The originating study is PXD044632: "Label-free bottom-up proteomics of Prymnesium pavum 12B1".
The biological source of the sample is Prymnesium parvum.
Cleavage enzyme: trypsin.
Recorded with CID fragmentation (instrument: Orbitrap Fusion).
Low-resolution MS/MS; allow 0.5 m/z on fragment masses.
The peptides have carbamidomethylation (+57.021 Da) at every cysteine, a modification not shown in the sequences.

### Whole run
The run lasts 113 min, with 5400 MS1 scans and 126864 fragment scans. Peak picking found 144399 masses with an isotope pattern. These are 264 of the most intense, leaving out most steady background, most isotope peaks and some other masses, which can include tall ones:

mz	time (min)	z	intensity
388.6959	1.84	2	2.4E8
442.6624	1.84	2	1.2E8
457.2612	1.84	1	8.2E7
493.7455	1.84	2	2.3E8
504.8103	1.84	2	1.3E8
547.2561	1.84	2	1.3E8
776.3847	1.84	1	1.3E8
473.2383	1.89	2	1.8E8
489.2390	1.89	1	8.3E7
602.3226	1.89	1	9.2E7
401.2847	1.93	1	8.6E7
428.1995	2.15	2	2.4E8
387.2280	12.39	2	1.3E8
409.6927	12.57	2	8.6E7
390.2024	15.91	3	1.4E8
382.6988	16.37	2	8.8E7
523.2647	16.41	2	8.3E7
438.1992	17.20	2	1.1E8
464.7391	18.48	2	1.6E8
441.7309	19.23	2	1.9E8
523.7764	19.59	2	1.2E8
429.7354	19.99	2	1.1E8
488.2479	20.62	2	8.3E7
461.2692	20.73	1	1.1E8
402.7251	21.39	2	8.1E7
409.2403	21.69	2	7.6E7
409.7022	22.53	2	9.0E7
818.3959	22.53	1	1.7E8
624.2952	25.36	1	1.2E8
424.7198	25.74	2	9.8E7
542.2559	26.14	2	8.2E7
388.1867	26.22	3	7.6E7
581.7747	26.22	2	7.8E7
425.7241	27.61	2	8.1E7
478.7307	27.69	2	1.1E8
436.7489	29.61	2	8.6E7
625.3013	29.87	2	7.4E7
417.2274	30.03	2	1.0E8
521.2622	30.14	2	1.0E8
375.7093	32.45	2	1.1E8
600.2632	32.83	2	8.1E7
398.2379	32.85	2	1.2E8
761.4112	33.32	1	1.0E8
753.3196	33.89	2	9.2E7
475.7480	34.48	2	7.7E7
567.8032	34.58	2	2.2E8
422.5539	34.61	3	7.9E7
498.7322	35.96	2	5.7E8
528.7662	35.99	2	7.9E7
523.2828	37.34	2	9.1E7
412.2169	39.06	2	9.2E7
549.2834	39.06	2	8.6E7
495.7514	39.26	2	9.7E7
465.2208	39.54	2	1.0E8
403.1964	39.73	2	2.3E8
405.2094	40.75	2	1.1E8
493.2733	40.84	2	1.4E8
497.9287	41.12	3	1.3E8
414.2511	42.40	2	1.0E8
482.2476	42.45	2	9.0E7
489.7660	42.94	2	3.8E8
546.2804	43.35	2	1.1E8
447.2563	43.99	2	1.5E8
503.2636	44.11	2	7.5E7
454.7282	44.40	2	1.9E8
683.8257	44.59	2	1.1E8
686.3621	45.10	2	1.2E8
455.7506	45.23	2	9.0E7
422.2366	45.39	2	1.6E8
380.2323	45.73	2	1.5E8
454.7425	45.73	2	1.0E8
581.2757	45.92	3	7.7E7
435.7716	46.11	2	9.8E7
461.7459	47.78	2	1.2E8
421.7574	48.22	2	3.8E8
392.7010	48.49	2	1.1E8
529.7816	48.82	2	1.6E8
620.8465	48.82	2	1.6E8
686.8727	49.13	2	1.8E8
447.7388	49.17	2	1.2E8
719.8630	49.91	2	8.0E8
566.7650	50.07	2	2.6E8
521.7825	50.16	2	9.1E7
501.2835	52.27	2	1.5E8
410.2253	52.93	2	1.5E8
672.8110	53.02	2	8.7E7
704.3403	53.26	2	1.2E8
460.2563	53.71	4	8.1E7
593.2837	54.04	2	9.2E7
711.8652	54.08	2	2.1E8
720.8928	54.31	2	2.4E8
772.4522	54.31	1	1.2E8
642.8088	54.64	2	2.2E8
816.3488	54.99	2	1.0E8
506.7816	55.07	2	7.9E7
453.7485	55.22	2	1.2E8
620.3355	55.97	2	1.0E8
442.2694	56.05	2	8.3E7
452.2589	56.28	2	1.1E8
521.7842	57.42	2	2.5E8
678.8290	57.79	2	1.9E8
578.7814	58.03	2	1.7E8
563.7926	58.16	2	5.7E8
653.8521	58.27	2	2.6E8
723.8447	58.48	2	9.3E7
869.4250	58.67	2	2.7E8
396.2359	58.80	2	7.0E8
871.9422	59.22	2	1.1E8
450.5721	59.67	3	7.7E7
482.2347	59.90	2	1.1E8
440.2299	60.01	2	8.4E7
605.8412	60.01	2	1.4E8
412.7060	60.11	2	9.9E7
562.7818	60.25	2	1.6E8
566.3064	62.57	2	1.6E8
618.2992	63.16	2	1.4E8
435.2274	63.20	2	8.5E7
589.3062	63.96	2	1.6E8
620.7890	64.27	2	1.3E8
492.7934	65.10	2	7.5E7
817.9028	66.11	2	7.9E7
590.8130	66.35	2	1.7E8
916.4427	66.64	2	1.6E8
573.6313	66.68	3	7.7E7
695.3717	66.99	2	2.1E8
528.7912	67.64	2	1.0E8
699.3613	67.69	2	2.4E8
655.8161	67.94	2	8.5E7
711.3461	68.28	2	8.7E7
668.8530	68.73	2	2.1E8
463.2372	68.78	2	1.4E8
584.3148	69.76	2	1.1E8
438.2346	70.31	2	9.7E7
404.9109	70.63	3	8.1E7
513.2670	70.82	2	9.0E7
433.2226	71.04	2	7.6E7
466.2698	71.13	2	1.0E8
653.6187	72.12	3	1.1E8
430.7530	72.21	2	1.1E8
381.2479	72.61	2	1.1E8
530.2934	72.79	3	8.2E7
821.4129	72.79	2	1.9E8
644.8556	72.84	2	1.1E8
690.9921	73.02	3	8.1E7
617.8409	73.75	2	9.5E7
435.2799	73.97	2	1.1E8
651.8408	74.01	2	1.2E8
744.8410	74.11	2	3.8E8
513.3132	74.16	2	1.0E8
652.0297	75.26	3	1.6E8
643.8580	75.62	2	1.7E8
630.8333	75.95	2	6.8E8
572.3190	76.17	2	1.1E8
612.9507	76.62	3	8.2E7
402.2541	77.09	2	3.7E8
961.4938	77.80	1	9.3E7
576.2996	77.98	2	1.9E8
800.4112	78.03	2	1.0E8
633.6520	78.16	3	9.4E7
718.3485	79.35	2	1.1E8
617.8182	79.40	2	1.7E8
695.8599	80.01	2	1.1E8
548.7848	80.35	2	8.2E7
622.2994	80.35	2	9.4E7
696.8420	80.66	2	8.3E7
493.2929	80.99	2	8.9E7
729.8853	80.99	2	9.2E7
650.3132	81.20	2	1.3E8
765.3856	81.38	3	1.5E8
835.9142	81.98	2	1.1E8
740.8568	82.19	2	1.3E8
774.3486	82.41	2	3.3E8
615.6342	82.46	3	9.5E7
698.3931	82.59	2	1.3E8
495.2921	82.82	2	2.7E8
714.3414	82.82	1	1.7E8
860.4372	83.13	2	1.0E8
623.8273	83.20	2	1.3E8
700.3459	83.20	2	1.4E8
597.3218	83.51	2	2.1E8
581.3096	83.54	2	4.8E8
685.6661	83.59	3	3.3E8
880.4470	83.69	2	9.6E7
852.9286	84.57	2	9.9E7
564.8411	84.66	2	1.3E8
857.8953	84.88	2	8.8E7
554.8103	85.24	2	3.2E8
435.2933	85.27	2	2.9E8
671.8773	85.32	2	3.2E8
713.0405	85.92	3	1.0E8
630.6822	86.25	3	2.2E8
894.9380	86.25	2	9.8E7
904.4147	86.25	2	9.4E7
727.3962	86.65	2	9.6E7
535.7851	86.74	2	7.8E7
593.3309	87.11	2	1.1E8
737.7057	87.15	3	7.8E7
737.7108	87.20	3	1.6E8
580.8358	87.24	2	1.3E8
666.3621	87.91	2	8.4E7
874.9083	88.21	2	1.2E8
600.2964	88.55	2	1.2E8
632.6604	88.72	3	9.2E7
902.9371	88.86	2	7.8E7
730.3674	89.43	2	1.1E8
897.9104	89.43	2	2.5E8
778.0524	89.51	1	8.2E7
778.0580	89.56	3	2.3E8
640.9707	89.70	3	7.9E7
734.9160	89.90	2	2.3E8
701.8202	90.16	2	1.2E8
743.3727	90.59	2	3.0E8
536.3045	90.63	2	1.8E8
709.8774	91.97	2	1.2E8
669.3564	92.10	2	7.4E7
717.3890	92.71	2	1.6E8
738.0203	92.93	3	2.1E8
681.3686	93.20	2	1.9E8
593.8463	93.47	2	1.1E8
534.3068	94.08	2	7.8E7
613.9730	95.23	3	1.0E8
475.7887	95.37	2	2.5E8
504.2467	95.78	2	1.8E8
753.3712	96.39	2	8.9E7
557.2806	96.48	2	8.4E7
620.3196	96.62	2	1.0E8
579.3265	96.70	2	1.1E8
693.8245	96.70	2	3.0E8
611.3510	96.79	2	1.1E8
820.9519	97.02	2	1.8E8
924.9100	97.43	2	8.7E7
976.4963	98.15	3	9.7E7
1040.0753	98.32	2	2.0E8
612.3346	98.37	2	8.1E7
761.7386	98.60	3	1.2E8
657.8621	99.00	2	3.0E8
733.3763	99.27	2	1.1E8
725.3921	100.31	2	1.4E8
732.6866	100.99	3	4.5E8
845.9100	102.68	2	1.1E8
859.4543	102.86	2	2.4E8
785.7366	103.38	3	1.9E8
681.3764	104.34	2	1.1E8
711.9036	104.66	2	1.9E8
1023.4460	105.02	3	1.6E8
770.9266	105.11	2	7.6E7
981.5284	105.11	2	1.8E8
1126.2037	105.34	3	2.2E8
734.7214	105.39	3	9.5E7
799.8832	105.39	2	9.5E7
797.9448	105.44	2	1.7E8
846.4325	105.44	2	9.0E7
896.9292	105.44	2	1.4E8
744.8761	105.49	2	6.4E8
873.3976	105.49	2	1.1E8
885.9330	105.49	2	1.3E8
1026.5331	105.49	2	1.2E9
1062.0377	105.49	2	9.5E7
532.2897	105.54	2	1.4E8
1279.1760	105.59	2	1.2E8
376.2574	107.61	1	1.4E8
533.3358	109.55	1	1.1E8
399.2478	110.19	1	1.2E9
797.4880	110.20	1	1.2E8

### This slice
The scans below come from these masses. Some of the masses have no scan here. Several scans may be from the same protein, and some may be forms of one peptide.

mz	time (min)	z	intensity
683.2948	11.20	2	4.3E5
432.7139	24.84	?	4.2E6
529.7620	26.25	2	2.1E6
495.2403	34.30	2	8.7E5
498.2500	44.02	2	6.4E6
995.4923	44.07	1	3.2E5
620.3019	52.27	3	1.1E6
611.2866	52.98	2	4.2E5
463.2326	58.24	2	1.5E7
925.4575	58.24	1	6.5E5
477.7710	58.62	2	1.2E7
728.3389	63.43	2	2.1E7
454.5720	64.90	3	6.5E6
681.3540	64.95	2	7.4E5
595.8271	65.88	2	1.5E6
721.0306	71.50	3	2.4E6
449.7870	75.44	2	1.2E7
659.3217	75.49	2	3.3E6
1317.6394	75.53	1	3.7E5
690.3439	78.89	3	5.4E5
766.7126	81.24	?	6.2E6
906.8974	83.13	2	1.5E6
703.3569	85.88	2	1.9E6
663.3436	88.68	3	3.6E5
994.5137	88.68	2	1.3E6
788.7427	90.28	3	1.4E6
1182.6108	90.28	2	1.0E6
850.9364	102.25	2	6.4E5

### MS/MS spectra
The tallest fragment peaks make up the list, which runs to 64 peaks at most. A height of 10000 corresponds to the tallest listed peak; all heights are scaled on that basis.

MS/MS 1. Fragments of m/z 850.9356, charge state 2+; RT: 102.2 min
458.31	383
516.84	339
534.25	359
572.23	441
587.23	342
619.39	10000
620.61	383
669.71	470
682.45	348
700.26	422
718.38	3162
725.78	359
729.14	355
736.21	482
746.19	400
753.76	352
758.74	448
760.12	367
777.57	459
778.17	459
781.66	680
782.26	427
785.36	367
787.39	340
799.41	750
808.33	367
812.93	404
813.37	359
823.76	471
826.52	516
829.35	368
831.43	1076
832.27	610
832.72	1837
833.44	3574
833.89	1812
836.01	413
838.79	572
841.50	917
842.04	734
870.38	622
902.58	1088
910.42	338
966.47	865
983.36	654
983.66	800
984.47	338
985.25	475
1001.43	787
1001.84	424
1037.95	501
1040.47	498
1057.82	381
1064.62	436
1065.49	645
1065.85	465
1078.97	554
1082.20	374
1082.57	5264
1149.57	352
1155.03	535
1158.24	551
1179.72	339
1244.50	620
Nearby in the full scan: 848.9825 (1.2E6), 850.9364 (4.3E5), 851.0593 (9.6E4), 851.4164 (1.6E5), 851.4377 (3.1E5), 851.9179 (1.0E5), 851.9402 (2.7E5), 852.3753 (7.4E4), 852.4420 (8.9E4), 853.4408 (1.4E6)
Likeliest peptide: GWNVNEVALVPNNFK
Certainty: confident
Could also be: none in contention
Source protein: Thioesterase domain-containing protein (AB1Y20_008045, A0AB34ITV0)
Annotation: 619.39 y5 | 718.38 y6 | 831.43 y7 | 902.58 y8 | 700.26 b6 | 799.41 b7 | 870.38 b8 | 1082.57 b10 | 1179.72 b11 | 782.26 b7-NH3 | 966.47 b9-NH3 | 1064.62 b10-H2O | 1065.49 b10-NH3 | 841.50 precursor-H2O²⁺ | 832.27 y7 M+1

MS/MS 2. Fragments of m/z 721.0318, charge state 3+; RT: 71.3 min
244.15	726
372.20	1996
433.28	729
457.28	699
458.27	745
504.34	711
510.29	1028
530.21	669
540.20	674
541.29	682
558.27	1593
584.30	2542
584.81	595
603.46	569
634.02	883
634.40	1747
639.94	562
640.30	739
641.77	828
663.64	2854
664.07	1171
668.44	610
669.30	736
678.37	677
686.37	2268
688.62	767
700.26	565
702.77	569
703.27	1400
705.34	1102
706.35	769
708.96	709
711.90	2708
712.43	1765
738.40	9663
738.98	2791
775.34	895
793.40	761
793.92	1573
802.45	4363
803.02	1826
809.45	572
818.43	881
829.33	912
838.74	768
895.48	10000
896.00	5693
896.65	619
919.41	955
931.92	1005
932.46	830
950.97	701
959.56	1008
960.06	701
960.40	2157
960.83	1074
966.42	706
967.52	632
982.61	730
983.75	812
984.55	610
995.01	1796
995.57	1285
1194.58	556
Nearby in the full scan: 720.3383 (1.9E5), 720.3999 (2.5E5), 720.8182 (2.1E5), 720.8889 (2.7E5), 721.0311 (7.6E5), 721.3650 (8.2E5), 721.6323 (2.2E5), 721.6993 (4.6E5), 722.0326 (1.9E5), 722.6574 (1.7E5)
Likeliest peptide: TAAQWQPQALVSANGGAPTHR
Certainty: probable
Could also be: none in contention
Source protein: a variant or close relative of Uncharacterized protein (AB1Y20_016824, A0AB34ICF7)
Annotation: 510.29 y4 | 809.45 y8 | 738.40 y15²⁺ | 802.45 y16²⁺ | 895.48 y17²⁺ | 959.56 y18²⁺ | 995.01 y19²⁺ | 664.07 y19³⁺ | 244.15 b3 | 372.20 b4 | 558.27 b5 | 686.37 b6 | 982.61 b9 | 1194.58 b11 | 641.77 b12²⁺ | 678.37 y7-NH3 | 540.20 b5-H2O | 541.29 b5-NH3 | 669.30 b6-NH3

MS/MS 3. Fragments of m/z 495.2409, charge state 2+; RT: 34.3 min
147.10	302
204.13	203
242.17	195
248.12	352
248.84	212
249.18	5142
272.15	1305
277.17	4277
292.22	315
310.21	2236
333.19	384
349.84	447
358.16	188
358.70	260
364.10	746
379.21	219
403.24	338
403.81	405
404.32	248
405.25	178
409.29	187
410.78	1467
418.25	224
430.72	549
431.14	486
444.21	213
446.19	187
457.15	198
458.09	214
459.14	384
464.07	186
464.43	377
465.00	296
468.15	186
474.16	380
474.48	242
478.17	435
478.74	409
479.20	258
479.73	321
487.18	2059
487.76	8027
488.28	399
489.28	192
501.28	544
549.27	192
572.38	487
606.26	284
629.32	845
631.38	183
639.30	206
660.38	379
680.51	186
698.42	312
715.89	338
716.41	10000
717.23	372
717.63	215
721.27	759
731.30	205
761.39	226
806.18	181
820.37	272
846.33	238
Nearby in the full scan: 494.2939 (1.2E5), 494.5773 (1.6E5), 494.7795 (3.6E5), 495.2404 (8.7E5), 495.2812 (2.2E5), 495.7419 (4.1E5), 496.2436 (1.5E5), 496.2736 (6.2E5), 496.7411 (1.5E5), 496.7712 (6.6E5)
Likeliest peptide: no reliable match

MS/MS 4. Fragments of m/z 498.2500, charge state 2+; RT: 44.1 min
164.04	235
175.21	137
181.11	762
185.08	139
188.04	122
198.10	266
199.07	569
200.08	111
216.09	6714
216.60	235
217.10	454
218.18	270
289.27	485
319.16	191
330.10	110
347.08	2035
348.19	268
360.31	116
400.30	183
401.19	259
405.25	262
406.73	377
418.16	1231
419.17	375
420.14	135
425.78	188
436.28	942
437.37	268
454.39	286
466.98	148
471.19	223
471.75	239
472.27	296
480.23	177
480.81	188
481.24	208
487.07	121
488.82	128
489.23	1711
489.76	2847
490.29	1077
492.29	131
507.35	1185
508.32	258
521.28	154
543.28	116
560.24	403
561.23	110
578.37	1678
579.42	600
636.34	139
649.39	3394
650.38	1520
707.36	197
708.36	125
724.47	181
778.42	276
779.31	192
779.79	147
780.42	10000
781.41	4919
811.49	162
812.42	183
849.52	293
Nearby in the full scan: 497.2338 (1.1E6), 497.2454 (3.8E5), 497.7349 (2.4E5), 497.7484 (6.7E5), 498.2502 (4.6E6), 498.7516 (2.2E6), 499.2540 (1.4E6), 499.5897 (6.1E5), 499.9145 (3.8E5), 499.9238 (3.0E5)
Likeliest peptide: SQMAAAFAAK
Certainty: confident
Could also be: none in contention
Source protein: Uncharacterized protein (AB1Y20_003060, A0AB34JD70)
Annotation: 218.18 y2 | 289.27 y3 | 436.28 y4 | 507.35 y5 | 578.37 y6 | 649.39 y7 | 780.42 y8 | 216.09 b2 | 347.08 b3 | 418.16 b4 | 560.24 b6 | 778.42 b8 | 849.52 b9 | 198.10 b2-H2O | 199.07 b2-NH3 | 401.19 b4-NH3 | 471.19 b5-H2O | 472.27 b5-NH3 | 437.37 y4 M+1 | 508.32 y5 M+1 | 561.23 b6 M+1 | 579.42 y6 M+1 | 650.38 y7 M+1 | 781.41 y8 M+1

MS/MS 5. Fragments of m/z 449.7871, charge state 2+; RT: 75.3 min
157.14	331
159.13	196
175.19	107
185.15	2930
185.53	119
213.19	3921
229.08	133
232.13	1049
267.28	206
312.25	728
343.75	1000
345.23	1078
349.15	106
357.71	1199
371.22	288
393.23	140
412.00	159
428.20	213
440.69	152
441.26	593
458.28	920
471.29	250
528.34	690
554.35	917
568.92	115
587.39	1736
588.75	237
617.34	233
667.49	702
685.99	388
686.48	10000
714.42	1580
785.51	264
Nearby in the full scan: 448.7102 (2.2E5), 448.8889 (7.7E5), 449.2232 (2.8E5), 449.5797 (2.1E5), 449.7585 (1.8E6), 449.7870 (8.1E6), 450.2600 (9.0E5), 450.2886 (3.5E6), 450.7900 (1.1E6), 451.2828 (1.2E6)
Likeliest peptide: IVVELIGR
Certainty: confident
Could also be: none in contention
Source protein: 40S ribosomal protein S15a (AB1Y20_003160, A0AB34JB22)
Annotation: 175.19 y1 | 232.13 y2 | 345.23 y3 | 458.28 y4 | 587.39 y5 | 686.48 y6 | 343.75 y6²⁺ | 785.51 y7 | 213.19 b2 | 312.25 b3 | 554.35 b5 | 667.49 b6 | 157.14 y1-H2O | 185.15 a2

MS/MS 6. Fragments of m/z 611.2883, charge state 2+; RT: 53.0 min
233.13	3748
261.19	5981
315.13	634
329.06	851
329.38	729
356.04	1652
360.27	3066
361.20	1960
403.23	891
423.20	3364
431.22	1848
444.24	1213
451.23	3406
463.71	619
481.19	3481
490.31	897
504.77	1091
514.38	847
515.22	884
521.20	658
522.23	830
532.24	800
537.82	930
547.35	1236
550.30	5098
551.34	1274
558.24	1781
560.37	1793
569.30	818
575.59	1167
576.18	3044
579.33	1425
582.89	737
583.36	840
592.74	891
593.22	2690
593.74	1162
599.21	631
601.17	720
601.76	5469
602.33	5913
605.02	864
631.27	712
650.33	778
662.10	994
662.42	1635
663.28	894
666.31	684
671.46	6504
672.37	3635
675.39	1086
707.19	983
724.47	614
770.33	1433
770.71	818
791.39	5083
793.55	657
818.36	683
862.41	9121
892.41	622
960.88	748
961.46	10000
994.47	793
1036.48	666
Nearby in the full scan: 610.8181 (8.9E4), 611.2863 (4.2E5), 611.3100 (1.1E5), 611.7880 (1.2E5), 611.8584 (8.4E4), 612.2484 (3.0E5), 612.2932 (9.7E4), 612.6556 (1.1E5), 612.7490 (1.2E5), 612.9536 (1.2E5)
Likeliest peptide: FLVAEDGEGER
Certainty: confident
Could also be: none in contention
Source protein: N-acetyltransferase domain-containing protein (AB1Y20_019617, A0AB34JSV1)
Annotation: 361.20 y3 | 490.31 y4 | 547.35 y5 | 662.42 y6 | 791.39 y7 | 862.41 y8 | 961.46 y9 | 481.19 y9²⁺ | 537.82 y10²⁺ | 261.19 b2 | 360.27 b3 | 431.22 b4 | 560.37 b5 | 675.39 b6 | 233.13 a2 | 403.23 a4 | 602.33 precursor-H2O²⁺ | 663.28 y6 M+1

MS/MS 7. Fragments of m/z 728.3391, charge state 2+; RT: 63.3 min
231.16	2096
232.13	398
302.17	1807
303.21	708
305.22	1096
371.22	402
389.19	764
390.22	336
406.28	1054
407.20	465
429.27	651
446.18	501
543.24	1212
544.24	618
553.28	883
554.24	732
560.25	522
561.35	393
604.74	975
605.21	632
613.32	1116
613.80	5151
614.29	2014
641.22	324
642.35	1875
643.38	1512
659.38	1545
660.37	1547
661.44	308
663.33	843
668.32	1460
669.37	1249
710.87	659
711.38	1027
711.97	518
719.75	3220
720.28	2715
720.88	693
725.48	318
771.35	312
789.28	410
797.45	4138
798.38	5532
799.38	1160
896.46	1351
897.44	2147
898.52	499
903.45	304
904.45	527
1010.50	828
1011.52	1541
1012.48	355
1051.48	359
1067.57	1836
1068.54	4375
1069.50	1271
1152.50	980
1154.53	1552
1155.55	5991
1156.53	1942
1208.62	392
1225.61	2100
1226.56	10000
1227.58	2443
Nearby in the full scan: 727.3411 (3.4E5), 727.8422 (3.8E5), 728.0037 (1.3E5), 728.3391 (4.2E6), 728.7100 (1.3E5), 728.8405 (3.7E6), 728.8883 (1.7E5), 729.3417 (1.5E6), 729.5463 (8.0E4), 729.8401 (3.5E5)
Likeliest peptide: MVASGNVEDFTSAK
Certainty: confident
Could also be: none in contention
Source protein: Uncharacterized protein (AB1Y20_003060, A0AB34JD70)
Annotation: 305.22 y3 | 406.28 y4 | 553.28 y5 | 668.32 y6 | 797.45 y7 | 896.46 y8 | 1010.50 y9 | 1067.57 y10 | 1154.53 y11 | 1225.61 y12 | 613.32 y12²⁺ | 231.16 b2 | 302.17 b3 | 389.19 b4 | 446.18 b5 | 560.25 b6 | 659.38 b7 | 903.45 b9 | 1208.62 y12-NH3 | 371.22 b4-H2O | 543.24 b6-NH3 | 642.35 b7-NH3 | 771.35 b8-NH3 | 719.75 precursor-H2O²⁺

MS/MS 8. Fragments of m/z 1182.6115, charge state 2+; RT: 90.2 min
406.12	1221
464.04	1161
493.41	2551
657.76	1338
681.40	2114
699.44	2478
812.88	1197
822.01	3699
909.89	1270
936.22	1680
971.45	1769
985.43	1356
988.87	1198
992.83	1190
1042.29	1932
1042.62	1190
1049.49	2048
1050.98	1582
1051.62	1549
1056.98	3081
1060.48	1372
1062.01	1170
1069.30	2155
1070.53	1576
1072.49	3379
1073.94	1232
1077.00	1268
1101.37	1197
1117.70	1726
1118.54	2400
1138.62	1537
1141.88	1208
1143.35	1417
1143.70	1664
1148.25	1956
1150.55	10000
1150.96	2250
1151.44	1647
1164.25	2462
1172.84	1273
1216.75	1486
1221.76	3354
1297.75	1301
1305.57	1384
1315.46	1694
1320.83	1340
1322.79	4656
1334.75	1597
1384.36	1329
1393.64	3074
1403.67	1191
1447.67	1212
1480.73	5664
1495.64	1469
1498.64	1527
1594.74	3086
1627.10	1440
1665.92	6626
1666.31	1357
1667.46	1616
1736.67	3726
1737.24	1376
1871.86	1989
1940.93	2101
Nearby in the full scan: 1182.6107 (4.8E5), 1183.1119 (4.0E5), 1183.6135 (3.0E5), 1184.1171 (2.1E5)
Likeliest peptide: IITASAAAANSATATLNSELSTSAK
Certainty: confident
Could also be: none in contention
Source protein: Uncharacterized protein (AB1Y20_003060, A0AB34JD70)
Annotation: 406.12 y4 | 493.41 y5 | 936.22 y9 | 1049.49 y10 | 1150.55 y11 | 1221.76 y12 | 1322.79 y13 | 1393.64 y14 | 1480.73 y15 | 1594.74 y16 | 1665.92 y17 | 1736.67 y18 | 699.44 b8 | 971.45 b11 | 1042.62 b12 | 1143.70 b13 | 1315.46 b15 | 1871.86 b20 | 1305.57 y13-NH3 | 681.40 b8-H2O | 1297.75 b15-H2O | 1940.93 b21-H2O

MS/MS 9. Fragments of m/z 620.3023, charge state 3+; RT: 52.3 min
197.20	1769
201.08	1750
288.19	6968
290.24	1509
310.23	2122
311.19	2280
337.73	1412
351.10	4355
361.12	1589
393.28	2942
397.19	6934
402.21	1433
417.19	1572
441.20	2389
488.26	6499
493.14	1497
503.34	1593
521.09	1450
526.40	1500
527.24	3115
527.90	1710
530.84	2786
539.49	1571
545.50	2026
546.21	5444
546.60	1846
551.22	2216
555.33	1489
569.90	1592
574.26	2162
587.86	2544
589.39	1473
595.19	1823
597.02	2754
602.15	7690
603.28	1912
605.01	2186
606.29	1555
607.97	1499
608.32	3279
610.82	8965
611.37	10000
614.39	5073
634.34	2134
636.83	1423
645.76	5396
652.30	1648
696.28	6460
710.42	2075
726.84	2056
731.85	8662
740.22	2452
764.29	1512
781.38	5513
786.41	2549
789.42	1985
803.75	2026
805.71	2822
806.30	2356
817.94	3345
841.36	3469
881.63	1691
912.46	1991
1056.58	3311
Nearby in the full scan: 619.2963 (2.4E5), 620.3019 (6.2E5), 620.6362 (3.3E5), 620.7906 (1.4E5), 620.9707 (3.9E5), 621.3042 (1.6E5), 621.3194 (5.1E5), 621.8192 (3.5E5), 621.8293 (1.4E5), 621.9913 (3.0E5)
Likeliest peptide: [Gln->pyro-Glu]-QIGDATTEKEEKEELR
Certainty: confident
Could also be: none in contention
Source protein: a variant or close relative of Uncharacterized protein (AB1Y20_016824, A0AB34ICF7)
Annotation: 288.19 y2 | 417.19 y3 | 546.21 y4 | 337.73 y5²⁺ | 402.21 y6²⁺ | 530.84 y8²⁺ | 595.19 y9²⁺ | 645.76 y10²⁺ | 696.28 y11²⁺ | 731.85 y12²⁺ | 488.26 y12³⁺ | 789.42 y13²⁺ | 817.94 y14²⁺ | 397.19 b4 | 1056.58 b10 | 551.22 b6-H2O | 652.30 b7-H2O | 197.20 a2 | 786.41 b14²⁺ or y6-NH3 | 614.39 precursor-H2O³⁺

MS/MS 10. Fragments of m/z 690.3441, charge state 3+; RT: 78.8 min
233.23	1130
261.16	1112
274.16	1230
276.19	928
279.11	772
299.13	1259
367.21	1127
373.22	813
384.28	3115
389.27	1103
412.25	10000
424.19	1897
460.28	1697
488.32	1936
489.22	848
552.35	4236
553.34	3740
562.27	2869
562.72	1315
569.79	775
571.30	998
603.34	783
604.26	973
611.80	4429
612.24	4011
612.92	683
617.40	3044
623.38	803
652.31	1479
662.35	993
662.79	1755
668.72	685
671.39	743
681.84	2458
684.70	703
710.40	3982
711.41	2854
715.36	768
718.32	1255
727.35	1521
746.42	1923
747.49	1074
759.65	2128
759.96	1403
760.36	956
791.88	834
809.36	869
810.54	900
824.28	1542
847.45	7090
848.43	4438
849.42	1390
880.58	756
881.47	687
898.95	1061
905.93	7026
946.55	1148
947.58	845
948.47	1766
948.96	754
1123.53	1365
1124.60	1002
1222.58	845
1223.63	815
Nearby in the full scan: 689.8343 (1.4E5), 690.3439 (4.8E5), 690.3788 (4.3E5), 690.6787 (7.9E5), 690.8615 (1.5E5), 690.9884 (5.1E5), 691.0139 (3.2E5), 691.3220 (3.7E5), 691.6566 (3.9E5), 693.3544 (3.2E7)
Likeliest peptide: RPAVQPPDDFVTEEDVVR
Certainty: confident
Could also be: none in contention
Source protein: Reticulon-like protein (AB1Y20_009800, A0AB34K331)
Annotation: 274.16 y2 | 373.22 y3 | 488.32 y4 | 617.40 y5 | 847.45 y7 | 946.55 y8 | 759.65 y13²⁺ | 552.35 b5 | 1123.53 b10 | 562.27 b10²⁺ | 1222.58 b11 | 611.80 b11²⁺ | 727.35 b13²⁺ | 791.88 b14²⁺ | 424.19 b4 or y7²⁺ | 662.35 y11²⁺ or b12²⁺ | 746.42 y6 or b7 | 684.70 precursor-H2O³⁺ | 489.22 y4 M+1 | 848.43 y7 M+1 | 947.58 y8 M+1 | 1124.60 b10 M+1 | 1223.63 b11 M+1

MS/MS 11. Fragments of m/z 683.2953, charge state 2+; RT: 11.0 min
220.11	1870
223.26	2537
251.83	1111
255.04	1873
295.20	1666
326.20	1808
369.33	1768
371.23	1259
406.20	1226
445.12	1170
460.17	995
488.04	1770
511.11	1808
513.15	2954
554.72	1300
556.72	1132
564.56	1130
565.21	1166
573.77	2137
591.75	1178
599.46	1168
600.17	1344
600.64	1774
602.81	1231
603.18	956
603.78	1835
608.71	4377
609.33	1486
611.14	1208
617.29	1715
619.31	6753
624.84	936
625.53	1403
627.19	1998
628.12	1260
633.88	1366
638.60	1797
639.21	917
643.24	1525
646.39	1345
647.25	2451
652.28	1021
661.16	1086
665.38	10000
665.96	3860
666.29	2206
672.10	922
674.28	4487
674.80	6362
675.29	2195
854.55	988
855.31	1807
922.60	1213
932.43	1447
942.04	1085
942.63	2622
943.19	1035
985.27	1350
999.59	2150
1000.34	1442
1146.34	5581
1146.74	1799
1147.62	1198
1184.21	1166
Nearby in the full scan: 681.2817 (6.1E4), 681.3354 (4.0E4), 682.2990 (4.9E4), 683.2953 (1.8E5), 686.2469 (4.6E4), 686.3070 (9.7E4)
Likeliest peptide: RQNNNNNSGFSGG
Certainty: confident
Could also be: none in contention
Source protein: Phospholipid scramblase (AB1Y20_020854, A0AB34JYF3)
Annotation: 220.11 y3 | 511.11 y6 | 513.15 b4 | 627.19 b5 | 855.31 b7 | 1146.34 b10 | 406.20 y5-H2O | 609.33 b5-H2O | 371.23 a3 | 674.28 precursor-H2O²⁺

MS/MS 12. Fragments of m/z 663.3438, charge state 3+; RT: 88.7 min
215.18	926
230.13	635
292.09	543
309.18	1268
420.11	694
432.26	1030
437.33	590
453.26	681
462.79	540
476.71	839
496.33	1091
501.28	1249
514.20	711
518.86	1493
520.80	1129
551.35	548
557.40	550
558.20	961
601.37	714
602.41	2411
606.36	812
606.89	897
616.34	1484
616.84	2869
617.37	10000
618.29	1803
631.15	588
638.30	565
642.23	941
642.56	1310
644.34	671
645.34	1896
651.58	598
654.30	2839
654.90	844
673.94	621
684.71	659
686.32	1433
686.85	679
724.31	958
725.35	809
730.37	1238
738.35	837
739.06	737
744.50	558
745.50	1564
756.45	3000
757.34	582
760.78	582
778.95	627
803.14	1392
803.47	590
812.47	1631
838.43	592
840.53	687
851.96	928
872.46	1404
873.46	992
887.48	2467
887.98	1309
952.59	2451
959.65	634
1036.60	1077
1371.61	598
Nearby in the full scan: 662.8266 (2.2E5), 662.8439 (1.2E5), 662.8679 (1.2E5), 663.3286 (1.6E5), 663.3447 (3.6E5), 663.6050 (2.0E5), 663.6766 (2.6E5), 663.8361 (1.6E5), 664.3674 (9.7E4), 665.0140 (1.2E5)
Likeliest peptide: TLDAQLNPVYQQPPTFR
Certainty: confident
Could also be: none in contention
Source protein: Thioesterase domain-containing protein (AB1Y20_008045, A0AB34ITV0)
Annotation: 617.37 y5 | 309.18 y5²⁺ | 745.50 y6 | 437.33 y7²⁺ | 1036.60 y8 | 518.86 y8²⁺ | 616.84 y10²⁺ | 673.94 y11²⁺ | 730.37 y12²⁺ | 887.48 y15²⁺ | 215.18 b2 | 642.56 b6 | 756.45 b7 | 952.59 b9 | 476.71 b9²⁺ | 558.20 b10²⁺ | 1371.61 b12 | 686.32 b12²⁺ | 738.35 b7-H2O | 618.29 y5 M+1 | 757.34 b7 M+1

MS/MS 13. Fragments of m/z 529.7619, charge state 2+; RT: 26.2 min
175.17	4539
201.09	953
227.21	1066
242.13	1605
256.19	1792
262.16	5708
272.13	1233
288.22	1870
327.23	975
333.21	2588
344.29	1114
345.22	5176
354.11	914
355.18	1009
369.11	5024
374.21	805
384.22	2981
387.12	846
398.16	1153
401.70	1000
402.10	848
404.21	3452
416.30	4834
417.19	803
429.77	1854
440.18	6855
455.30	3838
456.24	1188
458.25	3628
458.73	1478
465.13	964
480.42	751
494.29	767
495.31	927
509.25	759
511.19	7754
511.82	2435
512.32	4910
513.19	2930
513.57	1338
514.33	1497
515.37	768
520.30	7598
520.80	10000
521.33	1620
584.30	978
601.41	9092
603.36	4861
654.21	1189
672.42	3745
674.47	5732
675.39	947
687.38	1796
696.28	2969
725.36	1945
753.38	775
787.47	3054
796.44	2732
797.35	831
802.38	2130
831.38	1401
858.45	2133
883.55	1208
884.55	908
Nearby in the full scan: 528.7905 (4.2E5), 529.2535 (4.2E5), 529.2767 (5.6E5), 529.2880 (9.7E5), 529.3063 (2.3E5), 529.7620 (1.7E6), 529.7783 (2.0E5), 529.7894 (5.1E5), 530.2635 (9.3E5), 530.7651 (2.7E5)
Likeliest peptide: EAADAANAGLR
Certainty: confident
Could also be: none in contention
Source protein: Reticulon-like protein (AB1Y20_009800, A0AB34K331)
Annotation: 175.17 y1 | 288.22 y2 | 345.22 y3 | 416.30 y4 | 601.41 y6 | 672.42 y7 | 787.47 y8 | 858.45 y9 | 429.77 y9²⁺ | 201.09 b2 | 272.13 b3 | 387.12 b4 | 458.25 b5 | 327.23 y3-H2O | 369.11 b4-H2O | 440.18 b5-H2O | 696.28 b8-H2O | 753.38 b9-H2O | 520.80 precursor-H2O²⁺ | 417.19 y4 M+1

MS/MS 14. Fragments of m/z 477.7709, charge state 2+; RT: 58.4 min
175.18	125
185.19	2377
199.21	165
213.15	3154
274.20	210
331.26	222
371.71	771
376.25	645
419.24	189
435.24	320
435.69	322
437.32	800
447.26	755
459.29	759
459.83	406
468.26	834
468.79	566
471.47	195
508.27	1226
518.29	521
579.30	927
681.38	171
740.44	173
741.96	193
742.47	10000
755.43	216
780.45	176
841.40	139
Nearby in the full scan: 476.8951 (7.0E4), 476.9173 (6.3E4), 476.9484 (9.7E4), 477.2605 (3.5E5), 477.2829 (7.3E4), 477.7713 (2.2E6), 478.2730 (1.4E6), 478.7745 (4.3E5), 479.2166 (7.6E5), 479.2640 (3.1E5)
Likeliest peptide: IVYAAYVR
Certainty: confident
Could also be: none in contention
Source protein: Uncharacterized protein (AB1Y20_003060, A0AB34JD70)
Annotation: 175.18 y1 | 274.20 y2 | 437.32 y3 | 508.27 y4 | 579.30 y5 | 742.47 y6 | 371.71 y6²⁺ | 213.15 b2 | 376.25 b3 | 447.26 b4 | 518.29 b5 | 681.38 b6 | 780.45 b7 | 185.19 a2 | 468.79 precursor-H2O²⁺

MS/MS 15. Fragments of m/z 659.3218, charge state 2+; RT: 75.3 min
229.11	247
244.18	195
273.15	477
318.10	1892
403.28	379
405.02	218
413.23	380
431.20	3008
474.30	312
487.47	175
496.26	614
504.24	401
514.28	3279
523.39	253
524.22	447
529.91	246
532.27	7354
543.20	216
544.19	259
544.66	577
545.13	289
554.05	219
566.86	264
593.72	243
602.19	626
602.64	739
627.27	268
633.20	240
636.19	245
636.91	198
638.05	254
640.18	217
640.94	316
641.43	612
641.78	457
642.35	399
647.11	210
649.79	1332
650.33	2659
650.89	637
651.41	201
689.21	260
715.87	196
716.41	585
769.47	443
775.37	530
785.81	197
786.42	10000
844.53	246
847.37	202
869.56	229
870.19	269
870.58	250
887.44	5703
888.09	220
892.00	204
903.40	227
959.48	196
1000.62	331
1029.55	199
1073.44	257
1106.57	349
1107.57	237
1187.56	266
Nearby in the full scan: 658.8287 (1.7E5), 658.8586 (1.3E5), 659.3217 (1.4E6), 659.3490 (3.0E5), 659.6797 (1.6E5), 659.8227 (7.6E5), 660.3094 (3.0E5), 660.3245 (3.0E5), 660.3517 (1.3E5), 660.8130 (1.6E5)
Likeliest peptide: SVMLTPSQNNNI
Certainty: confident
Could also be: none in contention
Source protein: Uncharacterized protein (AB1Y20_003060, A0AB34JD70)
Annotation: 474.30 y4 | 602.19 y5 | 786.42 y7 | 887.44 y8 | 1000.62 y9 | 318.10 b3 | 431.20 b4 | 532.27 b5 | 716.41 b7 | 844.53 b8 | 229.11 y2-NH3 | 413.23 b4-H2O | 514.28 b5-H2O | 403.28 a4 | 504.24 a5 | 650.33 precursor-H2O²⁺

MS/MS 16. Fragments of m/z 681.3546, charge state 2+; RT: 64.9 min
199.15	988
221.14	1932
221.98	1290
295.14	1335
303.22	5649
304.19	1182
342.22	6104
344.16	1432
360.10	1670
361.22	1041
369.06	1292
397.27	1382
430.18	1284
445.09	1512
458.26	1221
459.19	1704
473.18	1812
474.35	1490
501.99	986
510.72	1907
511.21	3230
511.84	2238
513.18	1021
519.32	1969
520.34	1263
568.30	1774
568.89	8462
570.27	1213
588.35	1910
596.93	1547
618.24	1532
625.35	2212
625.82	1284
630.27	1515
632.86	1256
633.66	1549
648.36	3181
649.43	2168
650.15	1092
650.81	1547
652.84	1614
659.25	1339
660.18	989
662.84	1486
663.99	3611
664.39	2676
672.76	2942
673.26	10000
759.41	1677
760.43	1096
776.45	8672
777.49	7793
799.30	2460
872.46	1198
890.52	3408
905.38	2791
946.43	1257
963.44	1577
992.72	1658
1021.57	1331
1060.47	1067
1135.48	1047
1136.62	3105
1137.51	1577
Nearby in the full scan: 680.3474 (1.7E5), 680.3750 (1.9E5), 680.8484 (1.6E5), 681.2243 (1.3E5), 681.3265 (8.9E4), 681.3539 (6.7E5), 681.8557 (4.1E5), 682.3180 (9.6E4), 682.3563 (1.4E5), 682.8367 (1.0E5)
Likeliest peptide: LLDMLQESEKR
Certainty: confident
Could also be: none in contention
Source protein: a variant or close relative of Uncharacterized protein (AB1Y20_016824, A0AB34ICF7)
Annotation: 303.22 y2 | 519.32 y4 | 648.36 y5 | 776.45 y6 | 511.21 y8²⁺ | 1135.48 y9 | 342.22 b3 | 473.18 b4 | 759.41 y6-NH3 | 872.46 y7-NH3 | 199.15 a2 | 568.30 b5-H2O or y9²⁺ | 673.26 precursor-NH3²⁺

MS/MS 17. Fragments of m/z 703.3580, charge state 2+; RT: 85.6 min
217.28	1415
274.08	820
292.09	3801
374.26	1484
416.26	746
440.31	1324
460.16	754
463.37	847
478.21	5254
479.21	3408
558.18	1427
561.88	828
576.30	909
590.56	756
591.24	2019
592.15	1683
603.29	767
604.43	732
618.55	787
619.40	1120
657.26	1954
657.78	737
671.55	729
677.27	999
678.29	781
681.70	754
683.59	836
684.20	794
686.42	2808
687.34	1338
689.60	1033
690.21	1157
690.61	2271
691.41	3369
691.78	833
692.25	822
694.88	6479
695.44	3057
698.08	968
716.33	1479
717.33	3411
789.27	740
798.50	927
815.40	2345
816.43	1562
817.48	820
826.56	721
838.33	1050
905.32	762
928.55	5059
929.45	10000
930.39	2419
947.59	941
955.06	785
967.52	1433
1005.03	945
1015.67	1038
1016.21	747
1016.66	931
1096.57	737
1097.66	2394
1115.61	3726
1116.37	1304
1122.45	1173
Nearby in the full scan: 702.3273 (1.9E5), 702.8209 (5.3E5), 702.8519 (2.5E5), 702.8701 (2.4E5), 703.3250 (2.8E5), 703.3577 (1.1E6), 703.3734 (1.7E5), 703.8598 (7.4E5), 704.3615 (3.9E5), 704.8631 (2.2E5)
Likeliest peptide: TGVSASNVVISVSEG
Certainty: confident
Could also be: none in contention
Source protein: Uncharacterized protein (AB1Y20_003060, A0AB34JD70)
Annotation: 292.09 y3 | 478.21 y5 | 591.24 y6 | 690.21 y7 | 789.27 y8 | 416.26 b5 | 716.33 b8 | 815.40 b9 | 928.55 b10 | 1015.67 b11 | 274.08 y3-H2O | 460.16 y5-H2O | 1096.57 b12-H2O | 1097.66 b12-NH3 | 816.43 b9 M+1

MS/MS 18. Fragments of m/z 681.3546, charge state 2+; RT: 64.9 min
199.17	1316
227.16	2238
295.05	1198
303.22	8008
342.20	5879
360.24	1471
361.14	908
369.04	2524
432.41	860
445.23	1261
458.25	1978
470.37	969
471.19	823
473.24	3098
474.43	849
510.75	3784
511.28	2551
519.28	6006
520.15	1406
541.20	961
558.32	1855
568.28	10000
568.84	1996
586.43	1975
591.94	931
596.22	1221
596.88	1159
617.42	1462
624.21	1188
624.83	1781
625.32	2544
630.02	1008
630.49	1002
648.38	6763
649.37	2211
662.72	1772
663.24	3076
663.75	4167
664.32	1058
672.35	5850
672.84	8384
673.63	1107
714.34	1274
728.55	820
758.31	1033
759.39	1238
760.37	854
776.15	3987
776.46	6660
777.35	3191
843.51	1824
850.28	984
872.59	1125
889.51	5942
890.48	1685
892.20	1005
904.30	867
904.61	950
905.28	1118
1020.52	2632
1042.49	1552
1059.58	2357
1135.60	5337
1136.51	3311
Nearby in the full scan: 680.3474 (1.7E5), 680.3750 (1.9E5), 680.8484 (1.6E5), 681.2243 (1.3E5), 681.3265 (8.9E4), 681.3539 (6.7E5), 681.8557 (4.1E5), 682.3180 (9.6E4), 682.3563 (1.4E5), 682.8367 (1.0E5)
The same precursor as scan 16 and at about the same time. Recurring here: scan 16's b3, b4, y2, y4, y5, y6, y8²⁺ and y9.
Likeliest peptide: LLDMLQESEKR
Certainty: confident
Could also be: none in contention
Source protein: a variant or close relative of Uncharacterized protein (AB1Y20_016824, A0AB34ICF7)
Annotation: 303.22 y2 | 432.41 y3 | 519.28 y4 | 648.38 y5 | 776.46 y6 | 889.51 y7 | 1020.52 y8 | 510.75 y8²⁺ | 1135.60 y9 | 624.83 y10²⁺ | 227.16 b2 | 342.20 b3 | 473.24 b4 | 586.43 b5 | 714.34 b6 | 843.51 b7 | 1059.58 b9 | 759.39 y6-NH3 | 1042.49 b9-NH3 | 199.17 a2 | 558.32 a5 | 445.23 a4 or y7²⁺ | 568.28 y9²⁺ or b5-H2O | 672.84 precursor-H2O²⁺ | 474.43 b4 M+1 | 520.15 y4 M+1 | 649.37 y5 M+1 | 777.35 y6 M+1 | 890.48 y7 M+1 | 1136.51 y9 M+1

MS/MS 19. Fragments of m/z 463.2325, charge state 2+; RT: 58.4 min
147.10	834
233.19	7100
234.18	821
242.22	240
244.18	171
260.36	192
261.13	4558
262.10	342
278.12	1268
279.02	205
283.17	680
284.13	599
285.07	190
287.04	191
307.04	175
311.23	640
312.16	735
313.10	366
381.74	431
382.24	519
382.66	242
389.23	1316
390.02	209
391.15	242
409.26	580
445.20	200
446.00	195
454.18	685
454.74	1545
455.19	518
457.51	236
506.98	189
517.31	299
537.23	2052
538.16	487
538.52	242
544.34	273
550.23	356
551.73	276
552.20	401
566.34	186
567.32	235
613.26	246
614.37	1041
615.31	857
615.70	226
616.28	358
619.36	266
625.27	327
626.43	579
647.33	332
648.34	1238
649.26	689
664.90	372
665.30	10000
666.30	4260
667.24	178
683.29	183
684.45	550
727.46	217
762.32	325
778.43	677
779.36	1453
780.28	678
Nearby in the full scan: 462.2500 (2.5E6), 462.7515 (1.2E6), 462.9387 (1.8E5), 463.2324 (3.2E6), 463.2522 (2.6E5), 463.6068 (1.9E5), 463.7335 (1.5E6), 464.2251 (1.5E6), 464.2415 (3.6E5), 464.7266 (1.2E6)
Likeliest peptide: FLQQMMK
Certainty: confident
Could also be: none in contention
Source protein: 40S ribosomal protein S15a (AB1Y20_003160, A0AB34JB22)
Annotation: 147.10 y1 | 278.12 y2 | 409.26 y3 | 537.23 y4 | 665.30 y5 | 778.43 y6 | 261.13 b2 | 389.23 b3 | 517.31 b4 | 648.34 b5 | 779.36 b6 | 391.15 y3-H2O | 647.33 y5-H2O | 762.32 b6-NH3 | 233.19 a2 | 538.16 y4 M+1 | 649.26 b5 M+1 | 666.30 y5 M+1 | 780.28 b6 M+1

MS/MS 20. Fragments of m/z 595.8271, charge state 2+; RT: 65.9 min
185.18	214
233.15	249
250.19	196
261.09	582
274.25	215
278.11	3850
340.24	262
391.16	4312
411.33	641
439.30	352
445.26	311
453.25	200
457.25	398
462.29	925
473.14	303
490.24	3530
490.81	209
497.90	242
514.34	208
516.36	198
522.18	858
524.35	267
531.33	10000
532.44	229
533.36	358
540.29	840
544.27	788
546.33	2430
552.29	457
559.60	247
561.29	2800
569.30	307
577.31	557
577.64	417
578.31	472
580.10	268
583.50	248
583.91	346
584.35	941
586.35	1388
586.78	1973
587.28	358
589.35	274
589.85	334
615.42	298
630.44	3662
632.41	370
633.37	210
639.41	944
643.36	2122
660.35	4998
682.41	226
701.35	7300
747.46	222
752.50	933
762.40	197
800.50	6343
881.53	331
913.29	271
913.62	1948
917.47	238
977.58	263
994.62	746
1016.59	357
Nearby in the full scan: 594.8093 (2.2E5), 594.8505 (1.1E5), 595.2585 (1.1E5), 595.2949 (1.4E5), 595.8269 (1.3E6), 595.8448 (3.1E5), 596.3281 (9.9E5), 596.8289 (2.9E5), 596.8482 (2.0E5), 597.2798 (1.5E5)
Likeliest peptide: YNIVAVPTGTR
Certainty: confident
Could also be: none in contention
Source protein: Phospholipid scramblase (AB1Y20_020854, A0AB34JYF3)
Annotation: 531.33 y5 | 630.44 y6 | 701.35 y7 | 800.50 y8 | 913.62 y9 | 457.25 y9²⁺ | 278.11 b2 | 391.16 b3 | 490.24 b4 | 561.29 b5 | 660.35 b6 | 1016.59 b10 | 261.09 b2-NH3 | 473.14 b4-NH3 | 544.27 b5-NH3 | 643.36 b6-NH3 | 250.19 a2 | 462.29 a4 | 632.41 a6 | 586.78 precursor-H2O²⁺ | 532.44 y5 M+1

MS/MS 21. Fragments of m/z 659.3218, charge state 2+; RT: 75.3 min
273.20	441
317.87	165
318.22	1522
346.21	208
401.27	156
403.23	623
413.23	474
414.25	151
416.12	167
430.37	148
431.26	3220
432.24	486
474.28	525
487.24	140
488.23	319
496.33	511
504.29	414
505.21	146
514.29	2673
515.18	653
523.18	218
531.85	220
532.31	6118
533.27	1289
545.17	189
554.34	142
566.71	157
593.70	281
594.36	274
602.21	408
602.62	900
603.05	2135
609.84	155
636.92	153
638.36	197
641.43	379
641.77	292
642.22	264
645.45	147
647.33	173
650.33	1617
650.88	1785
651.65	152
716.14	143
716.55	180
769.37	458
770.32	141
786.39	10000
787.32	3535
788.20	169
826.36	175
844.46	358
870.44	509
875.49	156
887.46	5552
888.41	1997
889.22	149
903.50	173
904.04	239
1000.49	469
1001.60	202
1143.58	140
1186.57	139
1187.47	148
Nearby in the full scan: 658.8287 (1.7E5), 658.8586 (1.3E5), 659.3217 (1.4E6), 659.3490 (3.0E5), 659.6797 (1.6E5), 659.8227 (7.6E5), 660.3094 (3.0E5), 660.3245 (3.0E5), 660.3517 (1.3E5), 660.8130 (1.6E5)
The same precursor as scan 15 and at about the same time. Shared peaks include scan 15's b4, b5, b8, y4, y5, y7, y8 and y9.
Likeliest peptide: SVMLTPSQNNNI
Certainty: confident
Could also be: none in contention
Source protein: Uncharacterized protein (AB1Y20_003060, A0AB34JD70)
Annotation: 474.28 y4 | 602.21 y5 | 786.39 y7 | 887.46 y8 | 1000.49 y9 | 318.22 b3 | 431.26 b4 | 532.31 b5 | 844.46 b8 | 1186.57 b11 | 769.37 y7-NH3 | 870.44 y8-NH3 | 413.23 b4-H2O | 514.29 b5-H2O | 403.23 a4 | 504.29 a5 | 650.33 precursor-H2O²⁺ | 414.25 b4-H2O M+1 | 432.24 b4 M+1 | 515.18 b5-H2O M+1 | 533.27 b5 M+1 | 770.32 y7-NH3 M+1 | 787.32 y7 M+1 | 888.41 y8 M+1 | 1001.60 y9 M+1

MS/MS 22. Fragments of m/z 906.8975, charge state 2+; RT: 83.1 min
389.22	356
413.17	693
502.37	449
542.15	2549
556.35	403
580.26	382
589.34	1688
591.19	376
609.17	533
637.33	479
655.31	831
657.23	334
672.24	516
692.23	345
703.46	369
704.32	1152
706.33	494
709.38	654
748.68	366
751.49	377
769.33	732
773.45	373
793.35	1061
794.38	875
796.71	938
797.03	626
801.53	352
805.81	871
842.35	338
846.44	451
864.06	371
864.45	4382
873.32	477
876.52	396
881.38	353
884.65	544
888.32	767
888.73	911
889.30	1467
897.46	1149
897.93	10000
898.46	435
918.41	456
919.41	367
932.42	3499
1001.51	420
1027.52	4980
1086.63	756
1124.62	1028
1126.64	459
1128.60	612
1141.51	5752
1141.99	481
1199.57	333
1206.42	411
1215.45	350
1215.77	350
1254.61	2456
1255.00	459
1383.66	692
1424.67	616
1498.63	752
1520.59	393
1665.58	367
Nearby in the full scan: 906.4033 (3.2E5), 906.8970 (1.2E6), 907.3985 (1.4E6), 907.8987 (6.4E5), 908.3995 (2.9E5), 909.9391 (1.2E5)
Likeliest peptide: QGEDELNYCDSLLEK
Certainty: confident
Could also be: none in contention
Source protein: a variant or close relative of Uncharacterized protein (AB1Y20_016824, A0AB34ICF7)
Annotation: 389.22 y3 | 502.37 y4 | 589.34 y5 | 704.32 y6 | 864.45 y7 | 1027.52 y8 | 1141.51 y9 | 1254.61 y10 | 1383.66 y11 | 1498.63 y12 | 672.24 b6 | 1424.67 b12 | 846.44 y7-H2O | 1124.62 y9-NH3 | 413.17 b4-NH3 | 542.15 b5-NH3 | 655.31 b6-NH3 | 769.33 b7-NH3 | 932.42 b8-NH3 | 1206.42 b10-H2O | 1520.59 b13-NH3 | 805.81 y13-H2O²⁺ or y13-NH3²⁺ | 897.93 precursor-H2O²⁺

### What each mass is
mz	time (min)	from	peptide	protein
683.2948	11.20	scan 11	RQNNNNNSGFSGG	Phospholipid scramblase (A0AB34JYF3)
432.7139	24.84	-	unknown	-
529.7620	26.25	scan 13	EAADAANAGLR	Reticulon-like protein (A0AB34K331)
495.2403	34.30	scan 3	unknown	-
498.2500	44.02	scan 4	SQMAAAFAAK	Uncharacterized protein (A0AB34JD70)
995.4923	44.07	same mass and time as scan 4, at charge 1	SQMAAAFAAK	Uncharacterized protein (A0AB34JD70)
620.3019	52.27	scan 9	[Gln->pyro-Glu]-QIGDATTEKEEKEELR	a variant or close relative of Uncharacterized protein (A0AB34ICF7)
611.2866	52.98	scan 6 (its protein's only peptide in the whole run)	FLVAEDGEGER	N-acetyltransferase domain-containing protein (A0AB34JSV1) (rests on one peptide)
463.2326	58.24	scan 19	FLQQMMK	40S ribosomal protein S15a (A0AB34JB22)
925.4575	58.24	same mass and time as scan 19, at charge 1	FLQQMMK	40S ribosomal protein S15a (A0AB34JB22)
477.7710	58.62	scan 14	IVYAAYVR	Uncharacterized protein (A0AB34JD70)
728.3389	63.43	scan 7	MVASGNVEDFTSAK	Uncharacterized protein (A0AB34JD70)
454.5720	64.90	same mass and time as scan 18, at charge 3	LLDMLQESEKR	a variant or close relative of Uncharacterized protein (A0AB34ICF7)
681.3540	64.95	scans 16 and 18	LLDMLQESEKR	a variant or close relative of Uncharacterized protein (A0AB34ICF7)
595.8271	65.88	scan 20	YNIVAVPTGTR	Phospholipid scramblase (A0AB34JYF3)
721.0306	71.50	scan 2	TAAQWQPQALVSANGGAPTHR	a variant or close relative of Uncharacterized protein (A0AB34ICF7)
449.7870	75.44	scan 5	IVVELIGR	40S ribosomal protein S15a (A0AB34JB22)
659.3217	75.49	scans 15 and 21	SVMLTPSQNNNI	Uncharacterized protein (A0AB34JD70)
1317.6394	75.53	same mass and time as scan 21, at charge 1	SVMLTPSQNNNI	Uncharacterized protein (A0AB34JD70)
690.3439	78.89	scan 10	RPAVQPPDDFVTEEDVVR	Reticulon-like protein (A0AB34K331)
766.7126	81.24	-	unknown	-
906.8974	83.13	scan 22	QGEDELNYCDSLLEK	a variant or close relative of Uncharacterized protein (A0AB34ICF7)
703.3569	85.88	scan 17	TGVSASNVVISVSEG	Uncharacterized protein (A0AB34JD70)
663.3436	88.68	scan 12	TLDAQLNPVYQQPPTFR	Thioesterase domain-containing protein (A0AB34ITV0)
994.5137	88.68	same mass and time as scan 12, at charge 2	TLDAQLNPVYQQPPTFR	Thioesterase domain-containing protein (A0AB34ITV0)
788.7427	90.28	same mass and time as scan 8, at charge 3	IITASAAAANSATATLNSELSTSAK	Uncharacterized protein (A0AB34JD70)
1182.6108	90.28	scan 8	IITASAAAANSATATLNSELSTSAK	Uncharacterized protein (A0AB34JD70)
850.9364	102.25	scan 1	GWNVNEVALVPNNFK	Thioesterase domain-containing protein (A0AB34ITV0)

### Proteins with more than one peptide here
- Scans 1 and 12: 2 peptides of Thioesterase domain-containing protein (AB1Y20_008045, A0AB34ITV0). These scans cover residues 71-87 and 230-244 of its 336 residues.
- Scans 2, 9, 16, 18 and 22: 4 peptides of Uncharacterized protein (AB1Y20_016824, A0AB34ICF7) or of its close relatives.
- Scans 4, 7, 8, 14, 15, 17 and 21: 6 peptides of Uncharacterized protein (AB1Y20_003060, A0AB34JD70). These scans cover residues 94-115, 117-141, 149-173 and 256-267 of its 267 residues.
- Scans 5 and 19: 2 peptides of 40S ribosomal protein S15a (AB1Y20_003160, A0AB34JB22). These scans cover residues 37-43 and 61-68 of its 130 residues.
- Scans 10 and 13: 2 peptides of Reticulon-like protein (AB1Y20_009800, A0AB34K331). These scans cover residues 72-89 and 93-103 of its 208 residues.
- Scans 11 and 20: 2 peptides of Phospholipid scramblase (AB1Y20_020854, A0AB34JYF3). These scans cover residues 133-143 and 357-369 of its 379 residues.